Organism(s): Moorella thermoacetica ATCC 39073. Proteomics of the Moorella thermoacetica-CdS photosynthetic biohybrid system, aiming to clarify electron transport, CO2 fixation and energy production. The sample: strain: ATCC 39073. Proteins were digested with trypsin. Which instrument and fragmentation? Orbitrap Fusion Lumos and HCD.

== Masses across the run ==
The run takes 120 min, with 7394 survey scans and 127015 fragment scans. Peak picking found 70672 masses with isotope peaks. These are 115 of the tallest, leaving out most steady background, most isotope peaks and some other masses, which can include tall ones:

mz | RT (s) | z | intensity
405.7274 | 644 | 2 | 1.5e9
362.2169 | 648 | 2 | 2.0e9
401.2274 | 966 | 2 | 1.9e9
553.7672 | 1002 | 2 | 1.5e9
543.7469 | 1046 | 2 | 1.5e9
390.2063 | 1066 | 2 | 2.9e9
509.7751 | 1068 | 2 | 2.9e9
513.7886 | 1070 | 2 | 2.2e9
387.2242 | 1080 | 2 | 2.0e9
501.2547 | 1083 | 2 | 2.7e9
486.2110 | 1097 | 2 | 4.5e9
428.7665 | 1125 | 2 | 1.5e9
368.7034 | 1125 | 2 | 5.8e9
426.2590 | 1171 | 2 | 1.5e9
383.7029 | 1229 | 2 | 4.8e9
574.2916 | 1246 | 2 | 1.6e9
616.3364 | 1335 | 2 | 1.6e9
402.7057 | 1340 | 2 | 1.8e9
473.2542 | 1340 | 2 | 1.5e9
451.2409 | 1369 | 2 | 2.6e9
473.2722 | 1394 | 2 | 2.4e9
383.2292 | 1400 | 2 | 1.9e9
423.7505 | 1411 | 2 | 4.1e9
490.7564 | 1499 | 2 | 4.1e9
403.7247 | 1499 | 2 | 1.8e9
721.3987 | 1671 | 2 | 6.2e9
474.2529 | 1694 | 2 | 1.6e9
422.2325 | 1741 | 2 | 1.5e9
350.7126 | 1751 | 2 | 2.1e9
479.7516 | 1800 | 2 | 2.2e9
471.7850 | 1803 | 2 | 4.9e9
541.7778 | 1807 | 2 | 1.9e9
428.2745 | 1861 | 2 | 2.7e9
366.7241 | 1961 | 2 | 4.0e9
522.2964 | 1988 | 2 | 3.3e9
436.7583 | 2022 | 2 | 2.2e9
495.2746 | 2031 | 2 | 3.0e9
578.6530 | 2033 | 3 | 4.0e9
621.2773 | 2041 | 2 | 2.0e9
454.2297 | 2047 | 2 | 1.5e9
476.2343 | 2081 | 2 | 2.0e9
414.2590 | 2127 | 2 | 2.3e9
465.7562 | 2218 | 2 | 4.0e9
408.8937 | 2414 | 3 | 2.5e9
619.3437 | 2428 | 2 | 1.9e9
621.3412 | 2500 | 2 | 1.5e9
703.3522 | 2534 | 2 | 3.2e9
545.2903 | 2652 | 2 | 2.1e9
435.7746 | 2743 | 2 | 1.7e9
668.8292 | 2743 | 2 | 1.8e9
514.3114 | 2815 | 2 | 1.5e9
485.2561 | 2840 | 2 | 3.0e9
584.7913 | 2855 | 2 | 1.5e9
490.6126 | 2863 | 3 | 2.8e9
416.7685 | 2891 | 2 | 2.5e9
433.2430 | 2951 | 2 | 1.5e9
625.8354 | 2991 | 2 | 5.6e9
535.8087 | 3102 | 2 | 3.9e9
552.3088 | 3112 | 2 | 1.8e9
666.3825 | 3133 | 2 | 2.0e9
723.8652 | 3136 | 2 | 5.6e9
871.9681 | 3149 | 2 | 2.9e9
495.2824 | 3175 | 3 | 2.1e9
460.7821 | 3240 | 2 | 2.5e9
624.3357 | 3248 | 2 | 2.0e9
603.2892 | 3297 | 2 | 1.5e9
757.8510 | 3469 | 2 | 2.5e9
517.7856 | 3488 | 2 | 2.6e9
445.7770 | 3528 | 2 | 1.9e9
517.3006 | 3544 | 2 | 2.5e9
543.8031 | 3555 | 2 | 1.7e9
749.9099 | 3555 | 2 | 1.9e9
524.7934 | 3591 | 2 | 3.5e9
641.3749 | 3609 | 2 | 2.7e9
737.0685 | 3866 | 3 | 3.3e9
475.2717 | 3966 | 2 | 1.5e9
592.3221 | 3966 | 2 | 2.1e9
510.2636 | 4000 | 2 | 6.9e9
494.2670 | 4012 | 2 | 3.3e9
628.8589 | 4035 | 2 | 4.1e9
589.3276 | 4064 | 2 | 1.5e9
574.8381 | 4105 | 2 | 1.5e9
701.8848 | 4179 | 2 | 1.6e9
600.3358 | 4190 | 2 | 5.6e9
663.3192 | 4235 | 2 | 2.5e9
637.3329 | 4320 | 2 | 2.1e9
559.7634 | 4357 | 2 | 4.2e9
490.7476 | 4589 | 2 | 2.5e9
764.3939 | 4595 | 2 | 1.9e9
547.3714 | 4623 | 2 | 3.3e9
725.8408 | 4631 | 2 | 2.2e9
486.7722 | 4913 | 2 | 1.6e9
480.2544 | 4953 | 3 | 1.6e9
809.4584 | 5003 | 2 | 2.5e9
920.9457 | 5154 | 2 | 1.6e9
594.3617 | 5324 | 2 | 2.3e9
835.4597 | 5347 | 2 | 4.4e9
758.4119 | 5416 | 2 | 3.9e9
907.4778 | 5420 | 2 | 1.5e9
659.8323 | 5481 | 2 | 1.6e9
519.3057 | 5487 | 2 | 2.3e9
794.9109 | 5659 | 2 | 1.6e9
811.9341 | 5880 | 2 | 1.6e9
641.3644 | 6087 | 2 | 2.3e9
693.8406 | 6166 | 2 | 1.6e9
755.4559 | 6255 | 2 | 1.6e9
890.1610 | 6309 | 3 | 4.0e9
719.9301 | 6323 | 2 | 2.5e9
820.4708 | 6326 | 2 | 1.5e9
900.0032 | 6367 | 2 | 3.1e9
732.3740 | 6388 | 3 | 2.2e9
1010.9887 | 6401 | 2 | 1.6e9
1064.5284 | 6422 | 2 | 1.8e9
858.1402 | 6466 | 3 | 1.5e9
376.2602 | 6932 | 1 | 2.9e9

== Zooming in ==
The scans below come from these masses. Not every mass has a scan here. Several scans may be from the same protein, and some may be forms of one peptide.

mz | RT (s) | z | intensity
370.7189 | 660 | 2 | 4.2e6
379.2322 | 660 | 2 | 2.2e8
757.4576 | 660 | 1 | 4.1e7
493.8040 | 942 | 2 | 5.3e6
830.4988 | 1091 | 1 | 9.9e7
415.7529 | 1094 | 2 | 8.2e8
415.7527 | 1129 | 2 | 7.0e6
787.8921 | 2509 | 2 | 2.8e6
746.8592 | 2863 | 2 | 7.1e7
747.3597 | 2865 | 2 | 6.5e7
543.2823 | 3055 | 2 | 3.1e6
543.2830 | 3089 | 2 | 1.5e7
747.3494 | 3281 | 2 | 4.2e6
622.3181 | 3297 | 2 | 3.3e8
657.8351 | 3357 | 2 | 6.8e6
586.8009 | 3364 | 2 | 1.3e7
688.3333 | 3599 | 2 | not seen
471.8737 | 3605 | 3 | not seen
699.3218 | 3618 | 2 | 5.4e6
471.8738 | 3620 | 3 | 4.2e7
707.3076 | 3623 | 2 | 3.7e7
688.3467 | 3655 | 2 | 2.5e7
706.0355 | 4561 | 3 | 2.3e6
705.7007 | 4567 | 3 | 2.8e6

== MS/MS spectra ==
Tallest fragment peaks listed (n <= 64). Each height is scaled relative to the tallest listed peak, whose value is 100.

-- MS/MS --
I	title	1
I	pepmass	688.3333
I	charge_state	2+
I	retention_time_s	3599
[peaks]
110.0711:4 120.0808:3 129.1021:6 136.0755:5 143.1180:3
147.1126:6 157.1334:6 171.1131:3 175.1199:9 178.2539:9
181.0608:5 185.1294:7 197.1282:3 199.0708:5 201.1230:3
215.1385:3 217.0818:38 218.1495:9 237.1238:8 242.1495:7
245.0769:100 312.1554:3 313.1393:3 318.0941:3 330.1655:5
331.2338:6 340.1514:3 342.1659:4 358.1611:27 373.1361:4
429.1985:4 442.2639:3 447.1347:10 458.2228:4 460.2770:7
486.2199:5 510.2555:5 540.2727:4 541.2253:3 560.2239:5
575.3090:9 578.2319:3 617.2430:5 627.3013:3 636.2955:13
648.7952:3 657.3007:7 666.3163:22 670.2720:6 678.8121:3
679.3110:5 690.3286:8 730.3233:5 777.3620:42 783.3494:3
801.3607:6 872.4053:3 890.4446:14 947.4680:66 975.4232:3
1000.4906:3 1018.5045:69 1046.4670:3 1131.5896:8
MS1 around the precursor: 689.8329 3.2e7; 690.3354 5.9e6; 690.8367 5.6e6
Peaks accounted for: 129.1021 = y(1)-H2O+; 143.1180 = internal GL-CO; 147.1126 = y(1)+; 157.1334 = internal IA-CO; 171.1131 = internal GL; 185.1294 = internal IA; 201.1230 = y(2)-NH3+; 217.0818 = a(2)+; 218.1495 = y(2)+; 242.1495 = internal IAG; 245.0769 = b(2)+; 318.0941 = internal SDD; 330.1655 = a(3)+; 331.2338 = y(3)+; 340.1514 = b(3)-H2O+; 358.1611 = b(3)+; 429.1985 = b(4)+; 442.2639 = y(4)-H2O+; 447.1347 = internal SDDE; 458.2228 = a(5)+; 460.2770 = y(4)+; 486.2199 = b(5)+; 575.3090 = y(5)+; 690.3286 = y(6)+; 777.3620 = y(7)+; 783.3494 = b(8)-H2O+; 801.3607 = b(8)+; 890.4446 = y(8)+; 947.4680 = y(9)+; 1000.4906 = y(10)-H2O+; 1018.5045 = y(10)+; 1131.5896 = y(11)+
Likeliest peptide: DEIAGLSDDEIAK
Confidence in the match: 99%

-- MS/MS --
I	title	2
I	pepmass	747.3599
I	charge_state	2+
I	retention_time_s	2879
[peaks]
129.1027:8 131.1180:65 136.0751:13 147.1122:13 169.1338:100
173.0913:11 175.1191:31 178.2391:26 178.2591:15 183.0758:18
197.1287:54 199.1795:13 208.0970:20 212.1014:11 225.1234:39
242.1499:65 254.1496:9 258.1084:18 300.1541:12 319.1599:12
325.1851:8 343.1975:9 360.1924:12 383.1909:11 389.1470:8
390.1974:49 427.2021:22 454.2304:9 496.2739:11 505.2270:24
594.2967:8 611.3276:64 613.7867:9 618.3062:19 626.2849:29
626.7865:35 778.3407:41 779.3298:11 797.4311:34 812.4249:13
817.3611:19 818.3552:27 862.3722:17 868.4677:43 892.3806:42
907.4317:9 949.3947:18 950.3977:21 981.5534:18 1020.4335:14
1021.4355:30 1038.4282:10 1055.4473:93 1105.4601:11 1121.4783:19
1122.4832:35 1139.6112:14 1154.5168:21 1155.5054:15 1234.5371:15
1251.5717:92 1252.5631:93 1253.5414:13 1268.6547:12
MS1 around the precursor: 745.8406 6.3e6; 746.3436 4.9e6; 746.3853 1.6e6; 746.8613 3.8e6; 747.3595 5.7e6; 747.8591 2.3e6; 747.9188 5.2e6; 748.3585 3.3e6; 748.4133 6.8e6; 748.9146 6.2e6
Peaks accounted for: 129.1027 = y(1)-H2O+; 136.0751 = imm(Y); 147.1122 = y(1)+; 225.1234 = b(2)-NH3+; 242.1499 = b(2)+; 300.1541 = internal LDA; 319.1599 = y(3)+; 325.1851 = internal QPV; 360.1924 = internal PVY; 389.1470 = internal C[Carbamidomethyl]LD; 390.1974 = y(4)+; 505.2270 = y(5)+; 618.3062 = y(6)+; 626.2849 = y(11)++; 626.7865 = y(11)++ isotope; 778.3407 = y(7)+; 892.3806 = y(8)+; 1038.4282 = y(9)-NH3+; 1055.4473 = y(9)+; 1154.5168 = y(10)+; 1234.5371 = y(11)-NH3+; 1251.5717 = y(11)+
Likeliest peptide: LQPVYNC[Carbamidomethyl]LDAGDK picked at isotope +1
Confidence in the match: 99%

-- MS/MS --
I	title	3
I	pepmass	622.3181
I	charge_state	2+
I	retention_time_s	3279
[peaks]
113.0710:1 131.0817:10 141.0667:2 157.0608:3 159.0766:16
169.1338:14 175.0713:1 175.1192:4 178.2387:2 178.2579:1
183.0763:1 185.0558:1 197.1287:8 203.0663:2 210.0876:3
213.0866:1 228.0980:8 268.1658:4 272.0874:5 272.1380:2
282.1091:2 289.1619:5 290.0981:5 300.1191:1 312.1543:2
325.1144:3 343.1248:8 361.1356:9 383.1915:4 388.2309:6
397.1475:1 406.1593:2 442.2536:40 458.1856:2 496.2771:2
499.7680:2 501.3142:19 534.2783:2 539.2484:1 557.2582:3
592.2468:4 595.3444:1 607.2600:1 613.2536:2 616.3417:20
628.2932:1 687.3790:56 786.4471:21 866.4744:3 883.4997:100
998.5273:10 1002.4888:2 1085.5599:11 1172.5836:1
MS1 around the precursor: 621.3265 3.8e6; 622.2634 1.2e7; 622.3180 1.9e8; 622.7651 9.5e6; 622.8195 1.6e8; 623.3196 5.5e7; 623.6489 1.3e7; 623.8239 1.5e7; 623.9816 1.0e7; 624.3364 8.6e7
Peaks accounted for: 131.0817 = a(2)+; 141.0667 = b(2)-H2O+; 157.0608 = internal SS-H2O; 159.0766 = b(2)+; 169.1338 = internal PV-CO; 175.0713 = internal SS; 175.1192 = y(1)+; 185.0558 = internal SD-H2O; 197.1287 = internal PV; 203.0663 = internal SD; 213.0866 = internal DP; 228.0980 = b(3)-H2O+; 268.1658 = internal PVA; 272.0874 = internal SSD-H2O; 272.1380 = y(2)-NH3+; 282.1091 = internal SDP-H2O; 289.1619 = y(2)+; 290.0981 = internal SSD; 300.1191 = internal SDP; 312.1543 = internal DPV; 343.1248 = b(4)-H2O+; 361.1356 = b(4)+; 383.1915 = internal DPVA; 388.2309 = y(3)+; 442.2536 = y(8)++; 458.1856 = b(5)+; 496.2771 = internal PVADL; 499.7680 = y(9)++; 501.3142 = y(4)+; 534.2783 = y(10)-H2O++; 539.2484 = b(6)-H2O+; 557.2582 = b(6)+; 595.3444 = internal PVADLV; 616.3417 = y(5)+; 628.2932 = b(7)+; 687.3790 = y(6)+; 786.4471 = y(7)+; 866.4744 = y(8)-NH3+; 883.4997 = y(8)+; 998.5273 = y(9)+; 1085.5599 = y(10)+; 1172.5836 = y(11)+
Likeliest peptide: ASSDPVADLVNR
Confidence in the match: 99%

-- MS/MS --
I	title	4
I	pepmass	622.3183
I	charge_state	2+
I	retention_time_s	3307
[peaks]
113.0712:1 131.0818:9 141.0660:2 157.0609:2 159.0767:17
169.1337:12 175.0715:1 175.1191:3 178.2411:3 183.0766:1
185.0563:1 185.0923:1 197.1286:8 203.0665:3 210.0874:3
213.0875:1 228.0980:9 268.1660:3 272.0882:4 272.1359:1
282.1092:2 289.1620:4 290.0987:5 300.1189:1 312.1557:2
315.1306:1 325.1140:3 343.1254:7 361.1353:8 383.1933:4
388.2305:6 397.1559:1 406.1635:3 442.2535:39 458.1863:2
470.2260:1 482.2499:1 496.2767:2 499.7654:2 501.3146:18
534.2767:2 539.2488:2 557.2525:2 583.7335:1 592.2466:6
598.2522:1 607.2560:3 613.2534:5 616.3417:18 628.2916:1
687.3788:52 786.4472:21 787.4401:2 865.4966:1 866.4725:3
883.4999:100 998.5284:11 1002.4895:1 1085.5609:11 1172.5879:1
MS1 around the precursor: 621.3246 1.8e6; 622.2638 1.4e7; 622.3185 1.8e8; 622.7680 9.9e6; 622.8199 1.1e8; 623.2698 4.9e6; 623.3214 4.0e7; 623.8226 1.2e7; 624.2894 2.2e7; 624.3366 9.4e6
Same precursor as scan 3 and at about the same time. Shared peaks include scan 3's y(6)+, y(7)+, y(8)+, y(8)++, y(9)+, y(9)++, y(10)+ and y(11)+.
Peaks accounted for: 131.0818 = a(2)+; 141.0660 = b(2)-H2O+; 157.0609 = internal SS-H2O; 159.0767 = b(2)+; 169.1337 = internal PV-CO; 175.0715 = internal SS; 175.1191 = y(1)+; 185.0563 = internal SD-H2O; 185.0923 = internal DP-CO; 197.1286 = internal PV; 203.0665 = internal SD; 213.0875 = internal DP; 228.0980 = b(3)-H2O+; 268.1660 = internal PVA; 272.0882 = internal SSD-H2O; 272.1359 = y(2)-NH3+; 282.1092 = internal SDP-H2O; 289.1620 = y(2)+; 290.0987 = internal SSD; 300.1189 = internal SDP; 312.1557 = internal DPV; 343.1254 = b(4)-H2O+; 361.1353 = b(4)+; 383.1933 = internal DPVA; 388.2305 = y(3)+; 442.2535 = y(8)++; 458.1863 = b(5)+; 496.2767 = internal PVADL; 499.7654 = y(9)++; 501.3146 = y(4)+; 534.2767 = y(10)-H2O++; 539.2488 = b(6)-H2O+; 557.2525 = b(6)+; 616.3417 = y(5)+; 628.2916 = b(7)+; 687.3788 = y(6)+; 786.4472 = y(7)+; 865.4966 = y(8)-H2O+; 866.4725 = y(8)-NH3+; 883.4999 = y(8)+; 998.5284 = y(9)+; 1085.5609 = y(10)+; 1172.5879 = y(11)+
Likeliest peptide: ASSDPVADLVNR
Confidence in the match: 99%

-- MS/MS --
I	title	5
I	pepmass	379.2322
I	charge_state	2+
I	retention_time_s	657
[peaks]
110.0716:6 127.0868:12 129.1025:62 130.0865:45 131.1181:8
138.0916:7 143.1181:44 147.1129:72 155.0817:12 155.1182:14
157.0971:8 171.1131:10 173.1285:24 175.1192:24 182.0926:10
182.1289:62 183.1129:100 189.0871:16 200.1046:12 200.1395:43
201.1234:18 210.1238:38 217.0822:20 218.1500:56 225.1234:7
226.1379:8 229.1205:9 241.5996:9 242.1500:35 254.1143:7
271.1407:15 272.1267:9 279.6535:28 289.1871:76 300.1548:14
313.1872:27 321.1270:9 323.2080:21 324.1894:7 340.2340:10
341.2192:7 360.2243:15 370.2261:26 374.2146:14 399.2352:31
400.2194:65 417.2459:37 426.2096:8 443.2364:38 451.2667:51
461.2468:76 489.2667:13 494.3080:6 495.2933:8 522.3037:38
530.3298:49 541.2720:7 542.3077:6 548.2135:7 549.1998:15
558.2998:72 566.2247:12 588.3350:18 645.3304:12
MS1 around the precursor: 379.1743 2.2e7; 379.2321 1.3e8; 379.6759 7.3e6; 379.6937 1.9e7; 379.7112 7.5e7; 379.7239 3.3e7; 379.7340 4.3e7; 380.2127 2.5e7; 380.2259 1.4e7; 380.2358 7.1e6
Peaks accounted for: 129.1025 = y(1)-H2O+; 130.0865 = y(1)-NH3+; 147.1129 = y(1)+; 200.1395 = a(2)+; 201.1234 = y(2)-NH3+; 210.1238 = b(2)-H2O+; 218.1500 = y(2)+; 271.1407 = internal QAA; 289.1871 = y(3)+; 313.1872 = internal IQA; 323.2080 = b(3)-H2O+; 324.1894 = b(3)-NH3+; 341.2192 = b(3)+; 370.2261 = prec-H2O++; 399.2352 = y(4)-H2O+; 400.2194 = y(4)-NH3+; 417.2459 = y(4)+; 451.2667 = b(4)-H2O+; 522.3037 = b(5)-H2O+; 530.3298 = y(5)+
Likeliest peptide: QVIQAAK
Confidence in the match: 99%

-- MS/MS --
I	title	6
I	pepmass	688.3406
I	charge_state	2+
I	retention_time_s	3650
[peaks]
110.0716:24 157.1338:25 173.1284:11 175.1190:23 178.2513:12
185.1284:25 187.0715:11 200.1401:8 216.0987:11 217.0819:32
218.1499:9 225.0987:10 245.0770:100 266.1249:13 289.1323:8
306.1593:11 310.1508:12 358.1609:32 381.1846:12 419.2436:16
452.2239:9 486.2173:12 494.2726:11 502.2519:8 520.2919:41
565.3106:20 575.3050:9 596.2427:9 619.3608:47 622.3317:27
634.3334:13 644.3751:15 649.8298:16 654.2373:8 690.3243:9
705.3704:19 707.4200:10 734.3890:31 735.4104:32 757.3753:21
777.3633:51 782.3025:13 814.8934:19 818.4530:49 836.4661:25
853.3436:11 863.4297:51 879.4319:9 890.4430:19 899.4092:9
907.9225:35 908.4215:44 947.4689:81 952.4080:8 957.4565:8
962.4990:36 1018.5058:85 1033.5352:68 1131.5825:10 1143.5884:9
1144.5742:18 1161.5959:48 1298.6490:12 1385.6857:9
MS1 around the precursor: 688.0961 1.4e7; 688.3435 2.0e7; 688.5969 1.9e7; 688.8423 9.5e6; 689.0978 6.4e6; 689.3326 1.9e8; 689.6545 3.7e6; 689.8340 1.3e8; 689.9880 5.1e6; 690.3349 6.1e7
Same precursor as scan 1. Shared peaks include that scan's y(2)+, y(5)+, y(6)+, y(7)+, y(8)+, y(9)+, y(10)+ and y(11)+.
Peaks accounted for: 200.1401 = y(2)-H2O+; 217.0819 = a(2)+; 218.1499 = y(2)+; 245.0770 = b(2)+; 358.1609 = b(3)+; 486.2173 = b(5)+; 575.3050 = y(5)+; 690.3243 = y(6)+; 777.3633 = y(7)+; 890.4430 = y(8)+; 947.4689 = y(9)+; 1018.5058 = y(10)+; 1131.5825 = y(11)+
Likeliest peptide: DEIAGLSDDEIAK
Confidence in the match: 90%

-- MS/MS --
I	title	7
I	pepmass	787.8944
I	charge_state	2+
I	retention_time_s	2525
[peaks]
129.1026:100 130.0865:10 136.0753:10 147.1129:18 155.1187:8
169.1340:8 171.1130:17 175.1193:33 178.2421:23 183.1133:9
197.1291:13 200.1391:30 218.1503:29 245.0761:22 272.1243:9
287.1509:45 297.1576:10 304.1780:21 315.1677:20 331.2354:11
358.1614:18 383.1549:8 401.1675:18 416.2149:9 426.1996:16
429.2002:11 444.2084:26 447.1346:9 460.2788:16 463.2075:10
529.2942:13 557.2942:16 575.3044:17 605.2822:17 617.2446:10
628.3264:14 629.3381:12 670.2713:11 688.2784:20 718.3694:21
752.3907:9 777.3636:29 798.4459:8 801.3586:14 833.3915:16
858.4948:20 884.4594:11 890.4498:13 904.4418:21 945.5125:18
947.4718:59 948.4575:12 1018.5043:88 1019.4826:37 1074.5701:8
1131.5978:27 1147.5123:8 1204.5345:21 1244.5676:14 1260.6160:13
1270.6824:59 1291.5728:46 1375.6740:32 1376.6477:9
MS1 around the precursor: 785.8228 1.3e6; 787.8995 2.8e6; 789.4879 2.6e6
Compared with scan 6, the neutral mass is about 199.11 Da heavier. Shared peaks include scan 6's y(2)+, y(5)+, y(7)+, y(8)+, y(9)+, y(10)+ and y(11)+.
Peaks accounted for: 129.1026 = y(1)-H2O+; 130.0865 = y(1)-NH3+; 147.1129 = y(1)+; 171.1130 = internal GL; 183.1133 = b(2)-NH3+; 200.1391 = b(2)+; 218.1503 = y(2)+; 245.0761 = internal DE; 297.1576 = b(3)-H2O+; 315.1677 = b(3)+; 331.2354 = y(3)+; 358.1614 = internal DEI; 416.2149 = a(4)+; 426.1996 = b(4)-H2O+; 429.2002 = internal DEIA; 444.2084 = b(4)+; 447.1346 = internal SDDE; 460.2788 = y(4)+; 557.2942 = b(5)+; 575.3044 = y(5)+; 628.3264 = b(6)+; 752.3907 = y(14)++; 777.3636 = y(7)+; 798.4459 = b(8)+; 890.4498 = y(8)+; 947.4718 = y(9)+; 1018.5043 = y(10)+; 1131.5978 = y(11)+; 1244.5676 = b(12)+; 1375.6740 = y(13)+
Likeliest peptide: AKDEIAGLSDDEIAK
Confidence in the match: 90%

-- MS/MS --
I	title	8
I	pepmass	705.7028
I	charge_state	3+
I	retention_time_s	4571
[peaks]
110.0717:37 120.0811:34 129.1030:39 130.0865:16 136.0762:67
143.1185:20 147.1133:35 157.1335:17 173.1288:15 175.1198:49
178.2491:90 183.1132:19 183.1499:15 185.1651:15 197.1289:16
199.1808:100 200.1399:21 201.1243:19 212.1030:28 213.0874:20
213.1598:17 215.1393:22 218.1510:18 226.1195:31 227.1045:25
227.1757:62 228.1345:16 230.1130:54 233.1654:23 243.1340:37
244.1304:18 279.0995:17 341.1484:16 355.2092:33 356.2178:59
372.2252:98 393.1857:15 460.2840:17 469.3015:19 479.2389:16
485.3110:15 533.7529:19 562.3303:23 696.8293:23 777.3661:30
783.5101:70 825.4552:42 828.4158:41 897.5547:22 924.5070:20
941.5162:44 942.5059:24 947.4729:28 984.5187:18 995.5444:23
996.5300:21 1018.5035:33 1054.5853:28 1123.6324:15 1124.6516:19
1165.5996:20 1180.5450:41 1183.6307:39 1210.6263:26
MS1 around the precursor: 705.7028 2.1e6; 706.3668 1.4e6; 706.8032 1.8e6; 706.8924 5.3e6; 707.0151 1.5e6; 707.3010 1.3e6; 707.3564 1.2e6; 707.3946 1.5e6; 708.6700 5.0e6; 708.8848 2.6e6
Peaks accounted for: 129.1030 = y(1)-H2O+; 130.0865 = y(1)-NH3+; 147.1133 = y(1)+; 200.1399 = a(2)+; 201.1243 = y(2)-NH3+; 218.1510 = y(2)+; 228.1345 = b(2)+; 460.2840 = y(4)+; 777.3661 = y(7)+; 828.4158 = b(16)++; 947.4729 = y(9)+; 984.5187 = b(9)+; 1018.5035 = y(10)+
Likeliest peptide: QVIQ[Deamidated]AAKDEIAGLSDDEIAK
Confidence in the match: 40%
Lower-ranked matches: QVIQAAKDEIAGLSDDEIAK picked at isotope +1 (confidence 35%); Q[Deamidated]VIQAAKDEIAGLSDDEIAK (confidence 5%)

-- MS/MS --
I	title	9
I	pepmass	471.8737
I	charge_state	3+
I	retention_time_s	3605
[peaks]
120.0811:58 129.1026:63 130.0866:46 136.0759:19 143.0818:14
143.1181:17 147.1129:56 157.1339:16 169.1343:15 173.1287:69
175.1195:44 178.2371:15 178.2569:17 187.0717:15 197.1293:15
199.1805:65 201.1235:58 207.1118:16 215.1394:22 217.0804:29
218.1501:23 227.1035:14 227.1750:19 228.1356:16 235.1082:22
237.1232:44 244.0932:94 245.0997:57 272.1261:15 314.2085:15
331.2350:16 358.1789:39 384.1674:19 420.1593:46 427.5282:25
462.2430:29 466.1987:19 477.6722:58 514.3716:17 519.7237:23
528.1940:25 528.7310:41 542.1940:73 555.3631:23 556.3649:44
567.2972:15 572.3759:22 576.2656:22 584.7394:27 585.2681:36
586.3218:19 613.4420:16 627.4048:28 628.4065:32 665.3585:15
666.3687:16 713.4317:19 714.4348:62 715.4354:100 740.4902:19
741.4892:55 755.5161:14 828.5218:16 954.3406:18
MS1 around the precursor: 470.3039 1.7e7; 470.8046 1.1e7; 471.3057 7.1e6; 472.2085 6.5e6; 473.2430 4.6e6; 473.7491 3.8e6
Relative to scan 1, the neutral mass is about 37.95 Da heavier. The peaks in common include scan 1's y(1)+, y(2)+ and y(3)+.
Peaks accounted for: 129.1026 = y(1)-H2O+; 130.0866 = y(1)-NH3+; 147.1129 = y(1)+; 201.1235 = y(2)-NH3+; 217.0804 = a(2)+; 218.1501 = y(2)+; 314.2085 = y(3)-NH3+; 331.2350 = y(3)+; 466.1987 = prec-NH3+++; 519.7237 = y(10)-H2O++; 528.7310 = y(10)++; 576.2656 = y(11)-H2O++; 585.2681 = y(11)++; 954.3406 = b(9)+
Likeliest peptide: DEIAGLSDDEIAK with a calcium ion in place of two protons (+37.947 Da) (unlocalised)
Confidence in the match: 90%

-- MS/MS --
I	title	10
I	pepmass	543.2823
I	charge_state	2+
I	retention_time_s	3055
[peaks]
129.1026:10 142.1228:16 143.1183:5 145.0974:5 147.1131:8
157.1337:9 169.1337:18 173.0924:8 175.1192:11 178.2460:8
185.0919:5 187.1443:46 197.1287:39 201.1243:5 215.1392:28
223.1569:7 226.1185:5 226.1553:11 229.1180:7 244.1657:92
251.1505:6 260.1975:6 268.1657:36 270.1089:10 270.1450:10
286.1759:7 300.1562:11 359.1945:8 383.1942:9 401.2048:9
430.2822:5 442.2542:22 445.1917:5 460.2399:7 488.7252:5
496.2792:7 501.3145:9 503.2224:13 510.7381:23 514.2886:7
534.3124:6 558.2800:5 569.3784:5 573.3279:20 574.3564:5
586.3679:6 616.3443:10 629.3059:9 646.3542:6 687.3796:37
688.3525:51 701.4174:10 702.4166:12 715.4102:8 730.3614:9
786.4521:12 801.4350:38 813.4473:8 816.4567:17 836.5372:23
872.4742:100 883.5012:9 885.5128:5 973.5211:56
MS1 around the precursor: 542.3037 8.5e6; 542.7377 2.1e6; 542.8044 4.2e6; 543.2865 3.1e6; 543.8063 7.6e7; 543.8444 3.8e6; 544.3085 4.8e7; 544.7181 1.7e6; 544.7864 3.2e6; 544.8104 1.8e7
Relative to scan 3, the neutral mass is about 158.07 Da lighter. The peaks in common include that scan's y(1)+, y(4)+, y(5)+, y(6)+, y(7)+, y(8)+ and y(8)++.
Peaks accounted for: 175.1192 = y(1)+; 442.2542 = y(8)++; 501.3145 = y(4)+; 616.3443 = y(5)+; 687.3796 = y(6)+; 786.4521 = y(7)+; 883.5012 = y(8)+
Likeliest peptide: SDPVADLVNR
Confidence in the match: 90%

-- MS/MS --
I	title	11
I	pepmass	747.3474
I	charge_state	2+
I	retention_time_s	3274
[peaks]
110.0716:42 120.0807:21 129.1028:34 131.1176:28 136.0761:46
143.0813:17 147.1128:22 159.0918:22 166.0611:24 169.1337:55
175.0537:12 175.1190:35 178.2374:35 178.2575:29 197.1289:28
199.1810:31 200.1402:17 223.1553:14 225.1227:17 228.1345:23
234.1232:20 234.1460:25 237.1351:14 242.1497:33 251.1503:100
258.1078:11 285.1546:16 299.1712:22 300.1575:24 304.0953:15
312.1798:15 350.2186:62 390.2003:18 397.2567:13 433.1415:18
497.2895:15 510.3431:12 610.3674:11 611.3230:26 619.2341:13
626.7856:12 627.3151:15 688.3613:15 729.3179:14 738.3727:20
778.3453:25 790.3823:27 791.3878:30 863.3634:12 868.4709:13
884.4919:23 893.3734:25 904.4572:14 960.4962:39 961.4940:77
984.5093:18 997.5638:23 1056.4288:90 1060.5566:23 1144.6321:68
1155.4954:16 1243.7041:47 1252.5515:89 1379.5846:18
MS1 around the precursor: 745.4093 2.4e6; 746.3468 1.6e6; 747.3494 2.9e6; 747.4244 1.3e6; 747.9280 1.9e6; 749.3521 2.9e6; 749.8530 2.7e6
Peaks accounted for: 129.1028 = y(1)-H2O+; 136.0761 = imm(Y); 147.1128 = y(1)+; 225.1227 = b(2)-NH3+; 242.1497 = b(2)+; 300.1575 = internal LDA; 390.2003 = y(4)+; 626.7856 = y(11)++; 778.3453 = y(7)+; 893.3734 = y(8)+; 1056.4288 = y(9)+; 1155.4954 = y(10)+; 1252.5515 = y(11)+
Likeliest peptide: LQPVYN[Deamidated]C[Carbamidomethyl]LDAGDK
Confidence in the match: 99%

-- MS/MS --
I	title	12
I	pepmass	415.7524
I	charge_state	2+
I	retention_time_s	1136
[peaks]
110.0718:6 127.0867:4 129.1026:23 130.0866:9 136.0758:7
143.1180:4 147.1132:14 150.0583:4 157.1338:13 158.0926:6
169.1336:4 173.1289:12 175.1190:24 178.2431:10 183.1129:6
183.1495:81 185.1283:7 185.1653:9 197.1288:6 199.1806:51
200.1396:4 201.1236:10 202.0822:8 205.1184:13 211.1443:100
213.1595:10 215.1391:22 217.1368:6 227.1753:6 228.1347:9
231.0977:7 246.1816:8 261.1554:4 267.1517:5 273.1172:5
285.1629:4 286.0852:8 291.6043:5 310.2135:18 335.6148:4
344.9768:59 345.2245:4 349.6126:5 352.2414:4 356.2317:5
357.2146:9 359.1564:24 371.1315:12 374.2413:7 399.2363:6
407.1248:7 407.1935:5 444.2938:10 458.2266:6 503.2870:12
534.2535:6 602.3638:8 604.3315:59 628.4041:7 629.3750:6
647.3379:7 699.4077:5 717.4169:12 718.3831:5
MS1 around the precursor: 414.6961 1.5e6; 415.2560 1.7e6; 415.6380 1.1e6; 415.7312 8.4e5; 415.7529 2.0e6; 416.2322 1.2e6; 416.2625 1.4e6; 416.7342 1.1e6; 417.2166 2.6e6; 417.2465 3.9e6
Peaks accounted for: 129.1026 = y(1)-H2O+; 130.0866 = y(1)-NH3+; 147.1132 = y(1)+; 199.1806 = a(2)+; 227.1753 = b(2)+; 246.1816 = y(2)+; 310.2135 = b(3)-H2O+; 356.2317 = y(3)-H2O+; 357.2146 = y(3)-NH3+; 359.1564 = internal TEQ; 374.2413 = y(3)+; 458.2266 = internal TEQV; 503.2870 = y(4)+; 604.3315 = y(5)+; 699.4077 = y(6)-H2O+; 717.4169 = y(6)+
Likeliest peptide: LITEQVK
Confidence in the match: 98%

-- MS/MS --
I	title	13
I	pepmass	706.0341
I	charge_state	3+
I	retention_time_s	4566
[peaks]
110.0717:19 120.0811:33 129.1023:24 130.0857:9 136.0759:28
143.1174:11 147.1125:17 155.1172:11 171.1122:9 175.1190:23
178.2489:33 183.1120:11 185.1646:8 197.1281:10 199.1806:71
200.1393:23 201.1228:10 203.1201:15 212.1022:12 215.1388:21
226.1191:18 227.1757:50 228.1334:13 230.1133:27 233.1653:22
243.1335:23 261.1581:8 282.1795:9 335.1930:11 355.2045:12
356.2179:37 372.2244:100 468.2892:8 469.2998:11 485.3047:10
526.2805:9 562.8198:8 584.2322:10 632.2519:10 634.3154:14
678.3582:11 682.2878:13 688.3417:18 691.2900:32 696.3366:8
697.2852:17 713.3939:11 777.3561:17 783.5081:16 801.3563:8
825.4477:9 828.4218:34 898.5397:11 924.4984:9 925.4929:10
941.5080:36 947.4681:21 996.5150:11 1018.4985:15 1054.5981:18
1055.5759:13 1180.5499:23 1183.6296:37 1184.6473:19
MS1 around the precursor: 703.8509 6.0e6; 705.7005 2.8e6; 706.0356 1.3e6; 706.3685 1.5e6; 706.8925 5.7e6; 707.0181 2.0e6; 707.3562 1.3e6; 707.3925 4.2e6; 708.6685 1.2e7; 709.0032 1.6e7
Peaks accounted for: 129.1023 = y(1)-H2O+; 130.0857 = y(1)-NH3+; 147.1125 = y(1)+; 200.1393 = a(2)+; 201.1228 = y(2)-NH3+; 228.1334 = b(2)+; 688.3417 = y(13)++; 713.3939 = b(14)++; 777.3561 = y(7)+; 828.4218 = b(16)++; 947.4681 = y(9)+; 1018.4985 = y(10)+
Likeliest peptide: QVIQ[Deamidated]AAKDEIAGLSDDEIAK picked at isotope +1
Confidence in the match: 65%
Lower-ranked matches: QVIQAAKDEIAGLSDDEIAK picked at isotope +2 (confidence 5%)
A deamidated peptide is hard to tell from a heavier isotope of the unmodified one.

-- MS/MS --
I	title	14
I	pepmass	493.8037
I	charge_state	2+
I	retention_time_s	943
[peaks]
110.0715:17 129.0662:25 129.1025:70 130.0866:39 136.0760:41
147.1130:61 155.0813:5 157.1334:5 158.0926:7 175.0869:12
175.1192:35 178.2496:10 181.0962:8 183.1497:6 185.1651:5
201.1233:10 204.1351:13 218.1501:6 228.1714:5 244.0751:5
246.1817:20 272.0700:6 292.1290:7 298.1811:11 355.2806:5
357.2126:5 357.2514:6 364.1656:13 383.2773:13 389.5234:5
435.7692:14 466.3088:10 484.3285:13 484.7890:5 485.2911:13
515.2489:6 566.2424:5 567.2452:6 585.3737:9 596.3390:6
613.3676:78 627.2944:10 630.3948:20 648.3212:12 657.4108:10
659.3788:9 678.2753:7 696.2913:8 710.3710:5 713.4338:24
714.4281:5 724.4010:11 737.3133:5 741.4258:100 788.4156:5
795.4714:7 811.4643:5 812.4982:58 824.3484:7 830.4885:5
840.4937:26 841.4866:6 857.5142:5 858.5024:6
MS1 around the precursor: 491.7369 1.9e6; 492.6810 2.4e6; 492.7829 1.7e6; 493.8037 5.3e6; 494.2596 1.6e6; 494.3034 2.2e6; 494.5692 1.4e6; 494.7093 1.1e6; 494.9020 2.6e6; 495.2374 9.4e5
Against scan 12, the neutral mass is about 156.10 Da heavier. The peaks in common include that scan's y(1)+ and y(2)+. Moved by the same mass: scan 12's b(2)+ to 383.2773 (b(3)+ here).
Peaks accounted for: 129.1025 = y(1)-H2O+; 130.0866 = y(1)-NH3+; 147.1130 = y(1)+; 228.1714 = y(2)-H2O+; 246.1817 = y(2)+; 298.1811 = b(5)-H2O++; 355.2806 = a(3)+; 357.2126 = y(3)-NH3+; 383.2773 = b(3)+; 484.3285 = b(4)+; 485.2911 = prec-NH3++; 585.3737 = a(5)+; 596.3390 = b(5)-NH3+; 613.3676 = b(5)+; 713.4338 = a(6)+; 724.4010 = b(6)-NH3+; 741.4258 = b(6)+; 812.4982 = a(7)+; 840.4937 = b(7)+
Likeliest peptide: RLITEQVK
Confidence in the match: 99%

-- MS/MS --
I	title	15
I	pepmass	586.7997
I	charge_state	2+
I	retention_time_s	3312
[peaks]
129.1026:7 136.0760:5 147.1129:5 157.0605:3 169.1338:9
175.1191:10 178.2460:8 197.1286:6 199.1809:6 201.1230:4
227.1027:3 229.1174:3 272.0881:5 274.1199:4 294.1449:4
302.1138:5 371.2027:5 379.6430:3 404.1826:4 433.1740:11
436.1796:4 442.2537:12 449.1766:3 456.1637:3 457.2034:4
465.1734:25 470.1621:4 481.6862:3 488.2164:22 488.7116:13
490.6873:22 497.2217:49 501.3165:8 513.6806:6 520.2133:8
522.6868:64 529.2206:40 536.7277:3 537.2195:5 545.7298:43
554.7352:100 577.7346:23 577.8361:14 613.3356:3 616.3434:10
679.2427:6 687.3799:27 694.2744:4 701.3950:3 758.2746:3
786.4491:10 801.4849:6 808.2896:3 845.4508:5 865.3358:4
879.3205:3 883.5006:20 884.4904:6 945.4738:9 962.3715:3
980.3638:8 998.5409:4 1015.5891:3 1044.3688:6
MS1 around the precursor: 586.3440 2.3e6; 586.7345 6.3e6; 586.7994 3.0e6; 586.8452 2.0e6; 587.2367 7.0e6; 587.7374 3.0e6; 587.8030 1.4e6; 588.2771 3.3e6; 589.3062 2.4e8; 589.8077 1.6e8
Against scan 3, the neutral mass is about 71.04 Da lighter. Recurring here: that scan's y(1)+, y(4)+, y(5)+, y(6)+, y(7)+, y(8)+ and y(8)++.
Peaks accounted for: 157.0605 = b(2)-H2O+; 175.1191 = y(1)+; 272.0881 = b(3)-H2O+; 371.2027 = y(3)-NH3+; 442.2537 = y(8)++; 501.3165 = y(4)+; 616.3434 = y(5)+; 687.3799 = y(6)+; 786.4491 = y(7)+; 883.5006 = y(8)+
Likeliest peptide: SSDPVADLVNR
Confidence in the match: 99%

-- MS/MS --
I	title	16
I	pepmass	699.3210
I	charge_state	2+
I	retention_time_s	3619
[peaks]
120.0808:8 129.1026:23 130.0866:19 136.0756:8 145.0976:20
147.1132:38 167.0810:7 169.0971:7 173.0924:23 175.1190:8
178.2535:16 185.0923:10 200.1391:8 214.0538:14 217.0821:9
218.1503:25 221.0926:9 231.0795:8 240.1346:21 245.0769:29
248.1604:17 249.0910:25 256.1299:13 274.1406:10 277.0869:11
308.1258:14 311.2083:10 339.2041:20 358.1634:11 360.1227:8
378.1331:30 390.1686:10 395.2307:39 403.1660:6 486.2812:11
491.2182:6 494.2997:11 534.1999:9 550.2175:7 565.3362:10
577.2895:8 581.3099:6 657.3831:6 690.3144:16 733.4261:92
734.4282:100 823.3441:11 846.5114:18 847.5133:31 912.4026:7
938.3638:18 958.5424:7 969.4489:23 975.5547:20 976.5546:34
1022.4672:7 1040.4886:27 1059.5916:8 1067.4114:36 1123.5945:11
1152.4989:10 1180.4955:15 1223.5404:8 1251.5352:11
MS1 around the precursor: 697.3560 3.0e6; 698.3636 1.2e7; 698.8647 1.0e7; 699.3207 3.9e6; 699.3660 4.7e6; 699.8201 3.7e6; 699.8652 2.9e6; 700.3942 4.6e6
Compared with scan 6, this peptide measures about 21.96 Da heavier. The peaks in common include that scan's b(2)+, b(3)+ and y(2)+. Shifted by that mass: that scan's y(9)+ to 969.4489, y(10)+ to 1040.4886.
Peaks accounted for: 129.1026 = y(1)-H2O+; 130.0866 = y(1)-NH3+; 147.1132 = y(1)+; 200.1391 = y(2)-H2O+; 217.0821 = a(2)+; 218.1503 = y(2)+; 245.0769 = b(2)+; 358.1634 = b(3)+; 577.2895 = y(11)++; 690.3144 = prec-H2O++; 823.3441 = b(8)+; 938.3638 = b(9)+; 969.4489 = y(9)+; 1022.4672 = y(10)-H2O+; 1040.4886 = y(10)+; 1067.4114 = b(10)+; 1152.4989 = a(11)+; 1180.4955 = b(11)+; 1223.5404 = a(12)+; 1251.5352 = b(12)+
Likeliest peptide: DEIAGLSDDEIAK with a sodium ion in place of a proton (+21.982 Da) (unlocalised)
Confidence in the match: 90%

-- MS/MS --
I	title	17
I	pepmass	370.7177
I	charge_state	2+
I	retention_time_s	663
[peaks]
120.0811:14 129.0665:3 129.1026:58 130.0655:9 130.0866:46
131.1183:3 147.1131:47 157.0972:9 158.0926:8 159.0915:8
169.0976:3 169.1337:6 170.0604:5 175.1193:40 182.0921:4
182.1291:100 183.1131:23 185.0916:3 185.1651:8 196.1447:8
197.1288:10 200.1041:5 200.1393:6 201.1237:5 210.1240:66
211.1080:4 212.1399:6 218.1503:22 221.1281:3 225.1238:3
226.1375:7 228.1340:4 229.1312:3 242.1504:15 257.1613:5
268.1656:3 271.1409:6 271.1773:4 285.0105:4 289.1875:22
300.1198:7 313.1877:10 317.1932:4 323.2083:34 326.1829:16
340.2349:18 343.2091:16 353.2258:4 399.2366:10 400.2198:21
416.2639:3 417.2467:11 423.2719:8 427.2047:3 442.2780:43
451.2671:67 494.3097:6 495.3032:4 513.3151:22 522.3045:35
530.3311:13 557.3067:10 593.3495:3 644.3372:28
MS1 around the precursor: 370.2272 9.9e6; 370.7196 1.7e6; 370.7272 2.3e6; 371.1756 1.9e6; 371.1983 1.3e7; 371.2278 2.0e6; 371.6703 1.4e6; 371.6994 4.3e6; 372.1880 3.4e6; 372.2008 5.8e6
Compared with scan 5, this peptide measures about 17.03 Da lighter. Recurring here: scan 5's y(1)+, y(2)+, y(3)+, y(4)+ and y(5)+.
Peaks accounted for: 129.1026 = y(1)-H2O+; 130.0866 = y(1)-NH3+; 147.1131 = y(1)+; 183.1131 = a(2)+; 200.1393 = y(2)-H2O+; 201.1237 = y(2)-NH3+; 211.1080 = b(2)+; 218.1503 = y(2)+; 271.1409 = internal QAA; 271.1773 = y(3)-H2O+; 289.1875 = y(3)+; 313.1877 = internal IQA; 399.2366 = y(4)-H2O+; 400.2198 = y(4)-NH3+; 417.2467 = y(4)+; 530.3311 = y(5)+
Likeliest peptide: [Gln->pyro-Glu]-QVIQAAK
Confidence in the match: 99%

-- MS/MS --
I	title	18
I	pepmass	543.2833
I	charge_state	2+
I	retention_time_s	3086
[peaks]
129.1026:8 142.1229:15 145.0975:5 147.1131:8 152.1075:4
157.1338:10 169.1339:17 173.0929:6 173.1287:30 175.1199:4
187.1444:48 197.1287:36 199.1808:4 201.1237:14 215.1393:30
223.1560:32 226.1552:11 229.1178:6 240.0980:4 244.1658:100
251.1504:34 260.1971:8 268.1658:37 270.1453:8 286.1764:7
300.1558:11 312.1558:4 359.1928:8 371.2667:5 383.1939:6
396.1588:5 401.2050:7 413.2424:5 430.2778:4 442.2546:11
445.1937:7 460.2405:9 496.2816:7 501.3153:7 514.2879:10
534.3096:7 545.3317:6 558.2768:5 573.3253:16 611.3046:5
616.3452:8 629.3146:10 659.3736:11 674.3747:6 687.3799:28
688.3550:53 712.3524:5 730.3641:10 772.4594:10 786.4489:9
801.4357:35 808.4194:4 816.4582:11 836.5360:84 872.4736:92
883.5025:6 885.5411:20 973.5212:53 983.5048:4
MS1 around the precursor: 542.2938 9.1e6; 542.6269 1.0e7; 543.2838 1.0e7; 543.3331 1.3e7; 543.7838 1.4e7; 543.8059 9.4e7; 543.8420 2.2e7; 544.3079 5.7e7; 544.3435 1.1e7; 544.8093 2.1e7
The same precursor as scan 10. The peaks in common include that scan's y(1)+, y(4)+, y(5)+, y(6)+, y(7)+, y(8)+ and y(8)++.
Peaks accounted for: 175.1199 = y(1)+; 442.2546 = y(8)++; 501.3153 = y(4)+; 616.3452 = y(5)+; 687.3799 = y(6)+; 786.4489 = y(7)+; 883.5025 = y(8)+
Likeliest peptide: SDPVADLVNR
Confidence in the match: 90%

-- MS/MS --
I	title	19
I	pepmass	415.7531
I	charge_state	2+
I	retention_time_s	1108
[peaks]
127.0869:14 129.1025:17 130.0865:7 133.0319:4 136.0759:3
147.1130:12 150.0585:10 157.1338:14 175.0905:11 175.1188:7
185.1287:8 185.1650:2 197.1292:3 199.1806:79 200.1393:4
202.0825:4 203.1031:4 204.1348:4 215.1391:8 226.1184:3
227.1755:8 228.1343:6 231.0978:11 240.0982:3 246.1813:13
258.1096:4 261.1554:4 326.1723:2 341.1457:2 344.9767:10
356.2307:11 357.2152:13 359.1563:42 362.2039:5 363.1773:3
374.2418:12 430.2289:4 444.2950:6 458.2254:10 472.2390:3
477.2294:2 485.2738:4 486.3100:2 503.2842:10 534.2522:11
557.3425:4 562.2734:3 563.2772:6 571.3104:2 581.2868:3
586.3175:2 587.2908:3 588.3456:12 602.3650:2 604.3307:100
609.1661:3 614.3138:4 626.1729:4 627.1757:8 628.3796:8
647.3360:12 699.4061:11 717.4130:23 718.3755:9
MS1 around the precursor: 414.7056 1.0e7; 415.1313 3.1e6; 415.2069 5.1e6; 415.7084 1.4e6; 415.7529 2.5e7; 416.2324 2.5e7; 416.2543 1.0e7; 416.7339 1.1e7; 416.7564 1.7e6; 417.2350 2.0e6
The same precursor as scan 12 and at about the same time. The peaks in common include that scan's b(2)+, y(1)+, y(2)+, y(3)+, y(4)+, y(5)+ and y(6)+.
Peaks accounted for: 129.1025 = y(1)-H2O+; 130.0865 = y(1)-NH3+; 147.1130 = y(1)+; 197.1292 = internal IT-H2O; 199.1806 = a(2)+; 200.1393 = internal QV-CO; 203.1031 = internal TE-CO; 215.1391 = internal IT; 227.1755 = b(2)+; 228.1343 = internal QV; 231.0978 = internal TE; 240.0982 = internal EQ-H2O; 246.1813 = y(2)+; 258.1096 = internal EQ; 341.1457 = internal TEQ-H2O; 356.2307 = y(3)-H2O+; 357.2152 = y(3)-NH3+; 359.1563 = internal TEQ; 374.2418 = y(3)+; 458.2254 = internal TEQV; 472.2390 = internal ITEQ; 485.2738 = y(4)-H2O+; 503.2842 = y(4)+; 586.3175 = y(5)-H2O+; 604.3307 = y(5)+; 699.4061 = y(6)-H2O+; 717.4130 = y(6)+
Likeliest peptide: LITEQVK
Confidence in the match: 95%

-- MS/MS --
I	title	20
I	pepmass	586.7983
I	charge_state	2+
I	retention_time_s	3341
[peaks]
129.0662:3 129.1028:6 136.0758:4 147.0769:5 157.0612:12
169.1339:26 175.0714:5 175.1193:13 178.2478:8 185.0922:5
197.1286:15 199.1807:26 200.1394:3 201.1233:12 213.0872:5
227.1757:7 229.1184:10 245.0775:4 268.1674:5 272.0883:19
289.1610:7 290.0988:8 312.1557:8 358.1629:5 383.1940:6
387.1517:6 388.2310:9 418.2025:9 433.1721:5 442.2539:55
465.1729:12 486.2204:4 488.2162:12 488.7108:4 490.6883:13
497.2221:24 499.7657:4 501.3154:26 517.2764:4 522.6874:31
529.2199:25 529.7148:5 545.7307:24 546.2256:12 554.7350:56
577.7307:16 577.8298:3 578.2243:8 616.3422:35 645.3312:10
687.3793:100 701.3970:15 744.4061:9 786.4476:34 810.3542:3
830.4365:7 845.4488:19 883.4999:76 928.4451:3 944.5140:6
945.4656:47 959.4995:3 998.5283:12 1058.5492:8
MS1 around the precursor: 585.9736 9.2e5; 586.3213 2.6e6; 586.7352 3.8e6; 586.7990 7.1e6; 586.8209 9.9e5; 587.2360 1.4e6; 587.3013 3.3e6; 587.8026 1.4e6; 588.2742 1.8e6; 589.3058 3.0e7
Same precursor as scan 15 and at about the same time. Recurring here: that scan's y(1)+, y(4)+, y(5)+, y(6)+, y(7)+, y(8)+ and y(8)++.
Peaks accounted for: 147.0769 = a(2)+; 157.0612 = b(2)-H2O+; 169.1339 = internal PV-CO; 175.0714 = b(2)+; 175.1193 = y(1)+; 185.0922 = internal DP-CO; 197.1286 = internal PV; 201.1233 = internal DL-CO; 213.0872 = internal DP; 229.1184 = internal DL; 268.1674 = internal PVA; 272.0883 = b(3)-H2O+; 289.1610 = y(2)+; 290.0988 = b(3)+; 312.1557 = internal DPV; 383.1940 = internal DPVA; 387.1517 = b(4)+; 388.2310 = y(3)+; 442.2539 = y(8)++; 486.2204 = b(5)+; 499.7657 = y(9)++; 501.3154 = y(4)+; 616.3422 = y(5)+; 687.3793 = y(6)+; 786.4476 = y(7)+; 883.4999 = y(8)+; 998.5283 = y(9)+
Likeliest peptide: SSDPVADLVNR
Confidence in the match: 99%

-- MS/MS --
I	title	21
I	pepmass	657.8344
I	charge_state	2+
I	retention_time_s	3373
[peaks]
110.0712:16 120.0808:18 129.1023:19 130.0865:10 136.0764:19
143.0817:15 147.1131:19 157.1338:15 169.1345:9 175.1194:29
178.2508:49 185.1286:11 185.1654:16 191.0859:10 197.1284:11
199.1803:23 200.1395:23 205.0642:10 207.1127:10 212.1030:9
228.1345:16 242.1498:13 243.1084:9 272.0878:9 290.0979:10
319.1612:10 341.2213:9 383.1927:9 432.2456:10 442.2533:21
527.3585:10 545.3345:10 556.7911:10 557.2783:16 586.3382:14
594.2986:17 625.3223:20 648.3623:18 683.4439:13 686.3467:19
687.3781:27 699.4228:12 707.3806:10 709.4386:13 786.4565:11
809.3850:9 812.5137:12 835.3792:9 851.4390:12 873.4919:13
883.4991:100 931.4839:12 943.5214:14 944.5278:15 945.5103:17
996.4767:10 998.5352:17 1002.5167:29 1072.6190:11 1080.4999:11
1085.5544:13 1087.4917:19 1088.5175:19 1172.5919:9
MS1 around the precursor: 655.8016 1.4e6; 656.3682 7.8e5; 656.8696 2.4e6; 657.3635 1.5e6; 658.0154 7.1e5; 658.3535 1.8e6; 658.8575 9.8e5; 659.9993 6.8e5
Against scan 4, the neutral mass is about 71.03 Da heavier. The peaks in common include that scan's y(1)+, y(6)+, y(7)+, y(8)+, y(8)++, y(9)+, y(10)+ and y(11)+.
Peaks accounted for: 143.0817 = b(2)+; 175.1194 = y(1)+; 212.1030 = b(3)-H2O+; 272.0878 = internal SSD-H2O; 290.0979 = internal SSD; 383.1927 = internal DPVA; 442.2533 = y(8)++; 687.3781 = y(6)+; 786.4565 = y(7)+; 883.4991 = y(8)+; 998.5352 = y(9)+; 1085.5544 = y(10)+; 1172.5919 = y(11)+
Likeliest peptide: AASSDPVADLVNR
Confidence in the match: 99%

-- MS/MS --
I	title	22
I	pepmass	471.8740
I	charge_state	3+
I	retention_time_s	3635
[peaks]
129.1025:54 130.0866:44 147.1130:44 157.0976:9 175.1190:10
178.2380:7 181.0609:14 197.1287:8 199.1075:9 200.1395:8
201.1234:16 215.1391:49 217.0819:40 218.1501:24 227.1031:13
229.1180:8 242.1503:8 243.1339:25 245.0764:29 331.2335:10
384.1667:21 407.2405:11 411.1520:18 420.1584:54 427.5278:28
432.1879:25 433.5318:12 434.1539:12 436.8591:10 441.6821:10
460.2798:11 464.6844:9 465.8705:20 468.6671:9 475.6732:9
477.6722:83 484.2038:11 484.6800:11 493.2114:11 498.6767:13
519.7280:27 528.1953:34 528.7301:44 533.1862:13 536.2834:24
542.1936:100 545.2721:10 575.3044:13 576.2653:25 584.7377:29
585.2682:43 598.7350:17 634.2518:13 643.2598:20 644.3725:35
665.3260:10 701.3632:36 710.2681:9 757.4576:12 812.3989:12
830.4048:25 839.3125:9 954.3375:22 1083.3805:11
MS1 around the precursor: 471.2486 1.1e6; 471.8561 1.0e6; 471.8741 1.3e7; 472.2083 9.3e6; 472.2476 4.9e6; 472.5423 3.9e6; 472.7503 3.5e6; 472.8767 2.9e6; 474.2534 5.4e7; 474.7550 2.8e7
The same precursor as scan 9. Recurring here: that scan's b(9)+, y(1)+, y(2)+, y(3)+, y(10)++ and y(11)++.
Peaks accounted for: 129.1025 = y(1)-H2O+; 130.0866 = y(1)-NH3+; 147.1130 = y(1)+; 200.1395 = y(2)-H2O+; 201.1234 = y(2)-NH3+; 217.0819 = a(2)+; 218.1501 = y(2)+; 242.1503 = internal IAG; 245.0764 = b(2)+; 331.2335 = y(3)+; 433.5318 = y(12)+++; 460.2798 = y(4)+; 465.8705 = prec-H2O+++; 484.2038 = y(9)-H2O++; 493.2114 = y(9)++; 519.7280 = y(10)-H2O++; 528.7301 = y(10)++; 575.3044 = y(5)+; 576.2653 = y(11)-H2O++; 585.2682 = y(11)++; 710.2681 = y(6)-H2O+; 839.3125 = b(8)+; 954.3375 = b(9)+; 1083.3805 = b(10)+
Likeliest peptide: DEIAGLSDDEIAK and a calcium ion in place of two protons (+37.947 Da), position not fixed by the fragments
Confidence in the match: 90%

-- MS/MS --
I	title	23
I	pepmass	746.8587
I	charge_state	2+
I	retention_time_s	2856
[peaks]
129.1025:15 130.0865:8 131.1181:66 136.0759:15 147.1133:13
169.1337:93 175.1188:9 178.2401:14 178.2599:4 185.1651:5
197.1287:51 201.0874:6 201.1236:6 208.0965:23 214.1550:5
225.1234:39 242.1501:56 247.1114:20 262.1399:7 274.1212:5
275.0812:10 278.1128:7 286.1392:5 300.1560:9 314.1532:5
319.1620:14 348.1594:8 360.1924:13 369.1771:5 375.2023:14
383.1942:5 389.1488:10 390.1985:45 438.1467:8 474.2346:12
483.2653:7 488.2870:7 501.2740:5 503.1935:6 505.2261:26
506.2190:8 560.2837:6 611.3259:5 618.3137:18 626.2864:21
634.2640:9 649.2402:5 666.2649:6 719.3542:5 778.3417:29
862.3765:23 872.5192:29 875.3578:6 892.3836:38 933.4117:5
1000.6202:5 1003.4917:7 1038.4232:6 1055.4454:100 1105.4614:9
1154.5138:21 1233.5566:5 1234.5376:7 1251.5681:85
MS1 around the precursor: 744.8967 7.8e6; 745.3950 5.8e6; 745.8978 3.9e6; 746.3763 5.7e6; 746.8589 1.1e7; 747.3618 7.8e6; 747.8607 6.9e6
Against scan 11, this peptide measures about 0.98 Da lighter. The peaks in common include scan 11's b(2)+, y(1)+, y(4)+ and y(7)+. Shifted by that mass, divided by the ion's charge: that scan's y(8)+ to 892.3836, y(9)+ to 1055.4454, y(10)+ to 1154.5138, y(11)+ to 1251.5681, y(11)++ to 626.2864.
Peaks accounted for: 129.1025 = y(1)-H2O+; 130.0865 = y(1)-NH3+; 136.0759 = imm(Y); 147.1133 = y(1)+; 169.1337 = internal PV-CO; 197.1287 = internal PV; 214.1550 = a(2)+; 225.1234 = b(2)-NH3+; 242.1501 = b(2)+; 262.1399 = y(2)+; 274.1212 = internal C[Carbamidomethyl]L; 275.0812 = internal NC[Carbamidomethyl]; 278.1128 = internal YN; 300.1560 = internal LDA; 319.1620 = y(3)+; 360.1924 = internal PVY; 389.1488 = internal C[Carbamidomethyl]LD; 390.1985 = y(4)+; 438.1467 = internal YNC[Carbamidomethyl]; 474.2346 = internal PVYN; 503.1935 = internal NC[Carbamidomethyl]LD; 505.2261 = y(5)+; 618.3137 = y(6)+; 626.2864 = y(11)++; 634.2640 = internal PVYNC[Carbamidomethyl]; 778.3417 = y(7)+; 875.3578 = y(8)-NH3+; 892.3836 = y(8)+; 1038.4232 = y(9)-NH3+; 1055.4454 = y(9)+; 1154.5138 = y(10)+; 1233.5566 = y(11)-H2O+; 1234.5376 = y(11)-NH3+; 1251.5681 = y(11)+
Likeliest peptide: LQPVYNC[Carbamidomethyl]LDAGDK
Confidence in the match: 99%

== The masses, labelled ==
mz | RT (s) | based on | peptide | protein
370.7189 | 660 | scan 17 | [Gln->pyro-Glu]-QVIQAAK | SLH domain-containing protein (Q2RM16)
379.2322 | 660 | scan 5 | QVIQAAK | SLH domain-containing protein (Q2RM16)
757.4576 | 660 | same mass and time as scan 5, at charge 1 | QVIQAAK | SLH domain-containing protein (Q2RM16)
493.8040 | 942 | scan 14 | RLITEQVK | SLH domain-containing protein (Q2RM16)
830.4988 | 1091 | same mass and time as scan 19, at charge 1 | LITEQVK | SLH domain-containing protein (Q2RM16)
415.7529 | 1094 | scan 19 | LITEQVK | SLH domain-containing protein (Q2RM16)
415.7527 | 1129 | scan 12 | LITEQVK | SLH domain-containing protein (Q2RM16)
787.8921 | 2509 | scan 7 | AKDEIAGLSDDEIAK | SLH domain-containing protein (Q2RM16)
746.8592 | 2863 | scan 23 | LQPVYNC[Carbamidomethyl]LDAGDK | SLH domain-containing protein (Q2RM16)
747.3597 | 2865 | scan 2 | LQPVYNC[Carbamidomethyl]LDAGDK picked at isotope +1 | SLH domain-containing protein (Q2RM16)
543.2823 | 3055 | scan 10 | SDPVADLVNR | SLH domain-containing protein (Q2RM16)
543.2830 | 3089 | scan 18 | SDPVADLVNR | SLH domain-containing protein (Q2RM16)
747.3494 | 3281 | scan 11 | LQPVYN[Deamidated]C[Carbamidomethyl]LDAGDK | SLH domain-containing protein (Q2RM16)
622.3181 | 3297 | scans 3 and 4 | ASSDPVADLVNR | SLH domain-containing protein (Q2RM16)
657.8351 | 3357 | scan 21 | AASSDPVADLVNR | SLH domain-containing protein (Q2RM16)
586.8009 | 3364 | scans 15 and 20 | SSDPVADLVNR | SLH domain-containing protein (Q2RM16)
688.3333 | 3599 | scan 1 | DEIAGLSDDEIAK | SLH domain-containing protein (Q2RM16)
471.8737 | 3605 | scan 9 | DEIAGLSDDEIAK plus a calcium ion in place of two protons (+37.947 Da), site not determined | SLH domain-containing protein (Q2RM16)
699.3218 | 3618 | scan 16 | DEIAGLSDDEIAK plus a sodium ion in place of a proton (+21.982 Da), site not determined | SLH domain-containing protein (Q2RM16)
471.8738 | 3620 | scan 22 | DEIAGLSDDEIAK with a calcium ion in place of two protons (+37.947 Da); the site is not settled | SLH domain-containing protein (Q2RM16)
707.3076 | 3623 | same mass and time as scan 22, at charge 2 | DEIAGLSDDEIAK + a calcium ion in place of two protons (+37.947 Da) (site open) | SLH domain-containing protein (Q2RM16)
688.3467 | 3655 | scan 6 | DEIAGLSDDEIAK | SLH domain-containing protein (Q2RM16)
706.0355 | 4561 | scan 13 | QVIQ[Deamidated]AAKDEIAGLSDDEIAK picked at isotope +1 (uncertain) | SLH domain-containing protein (Q2RM16), if the peptide is right
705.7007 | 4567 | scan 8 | QVIQ[Deamidated]AAKDEIAGLSDDEIAK (modification uncertain) | SLH domain-containing protein (Q2RM16)

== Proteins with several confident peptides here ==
- Scans 1, 2, 3, 4, 5, 6, 7, 8, 9, 10, 11, 12, 14, 15, 16, 17, 18, 19, 20, 21, 22 and 23: 11 peptides of SLH domain-containing protein (Moth_0188, Q2RM16). These scans cover residues 31-76 and 82-89 of its 756 residues. Scan 13 may belong here too.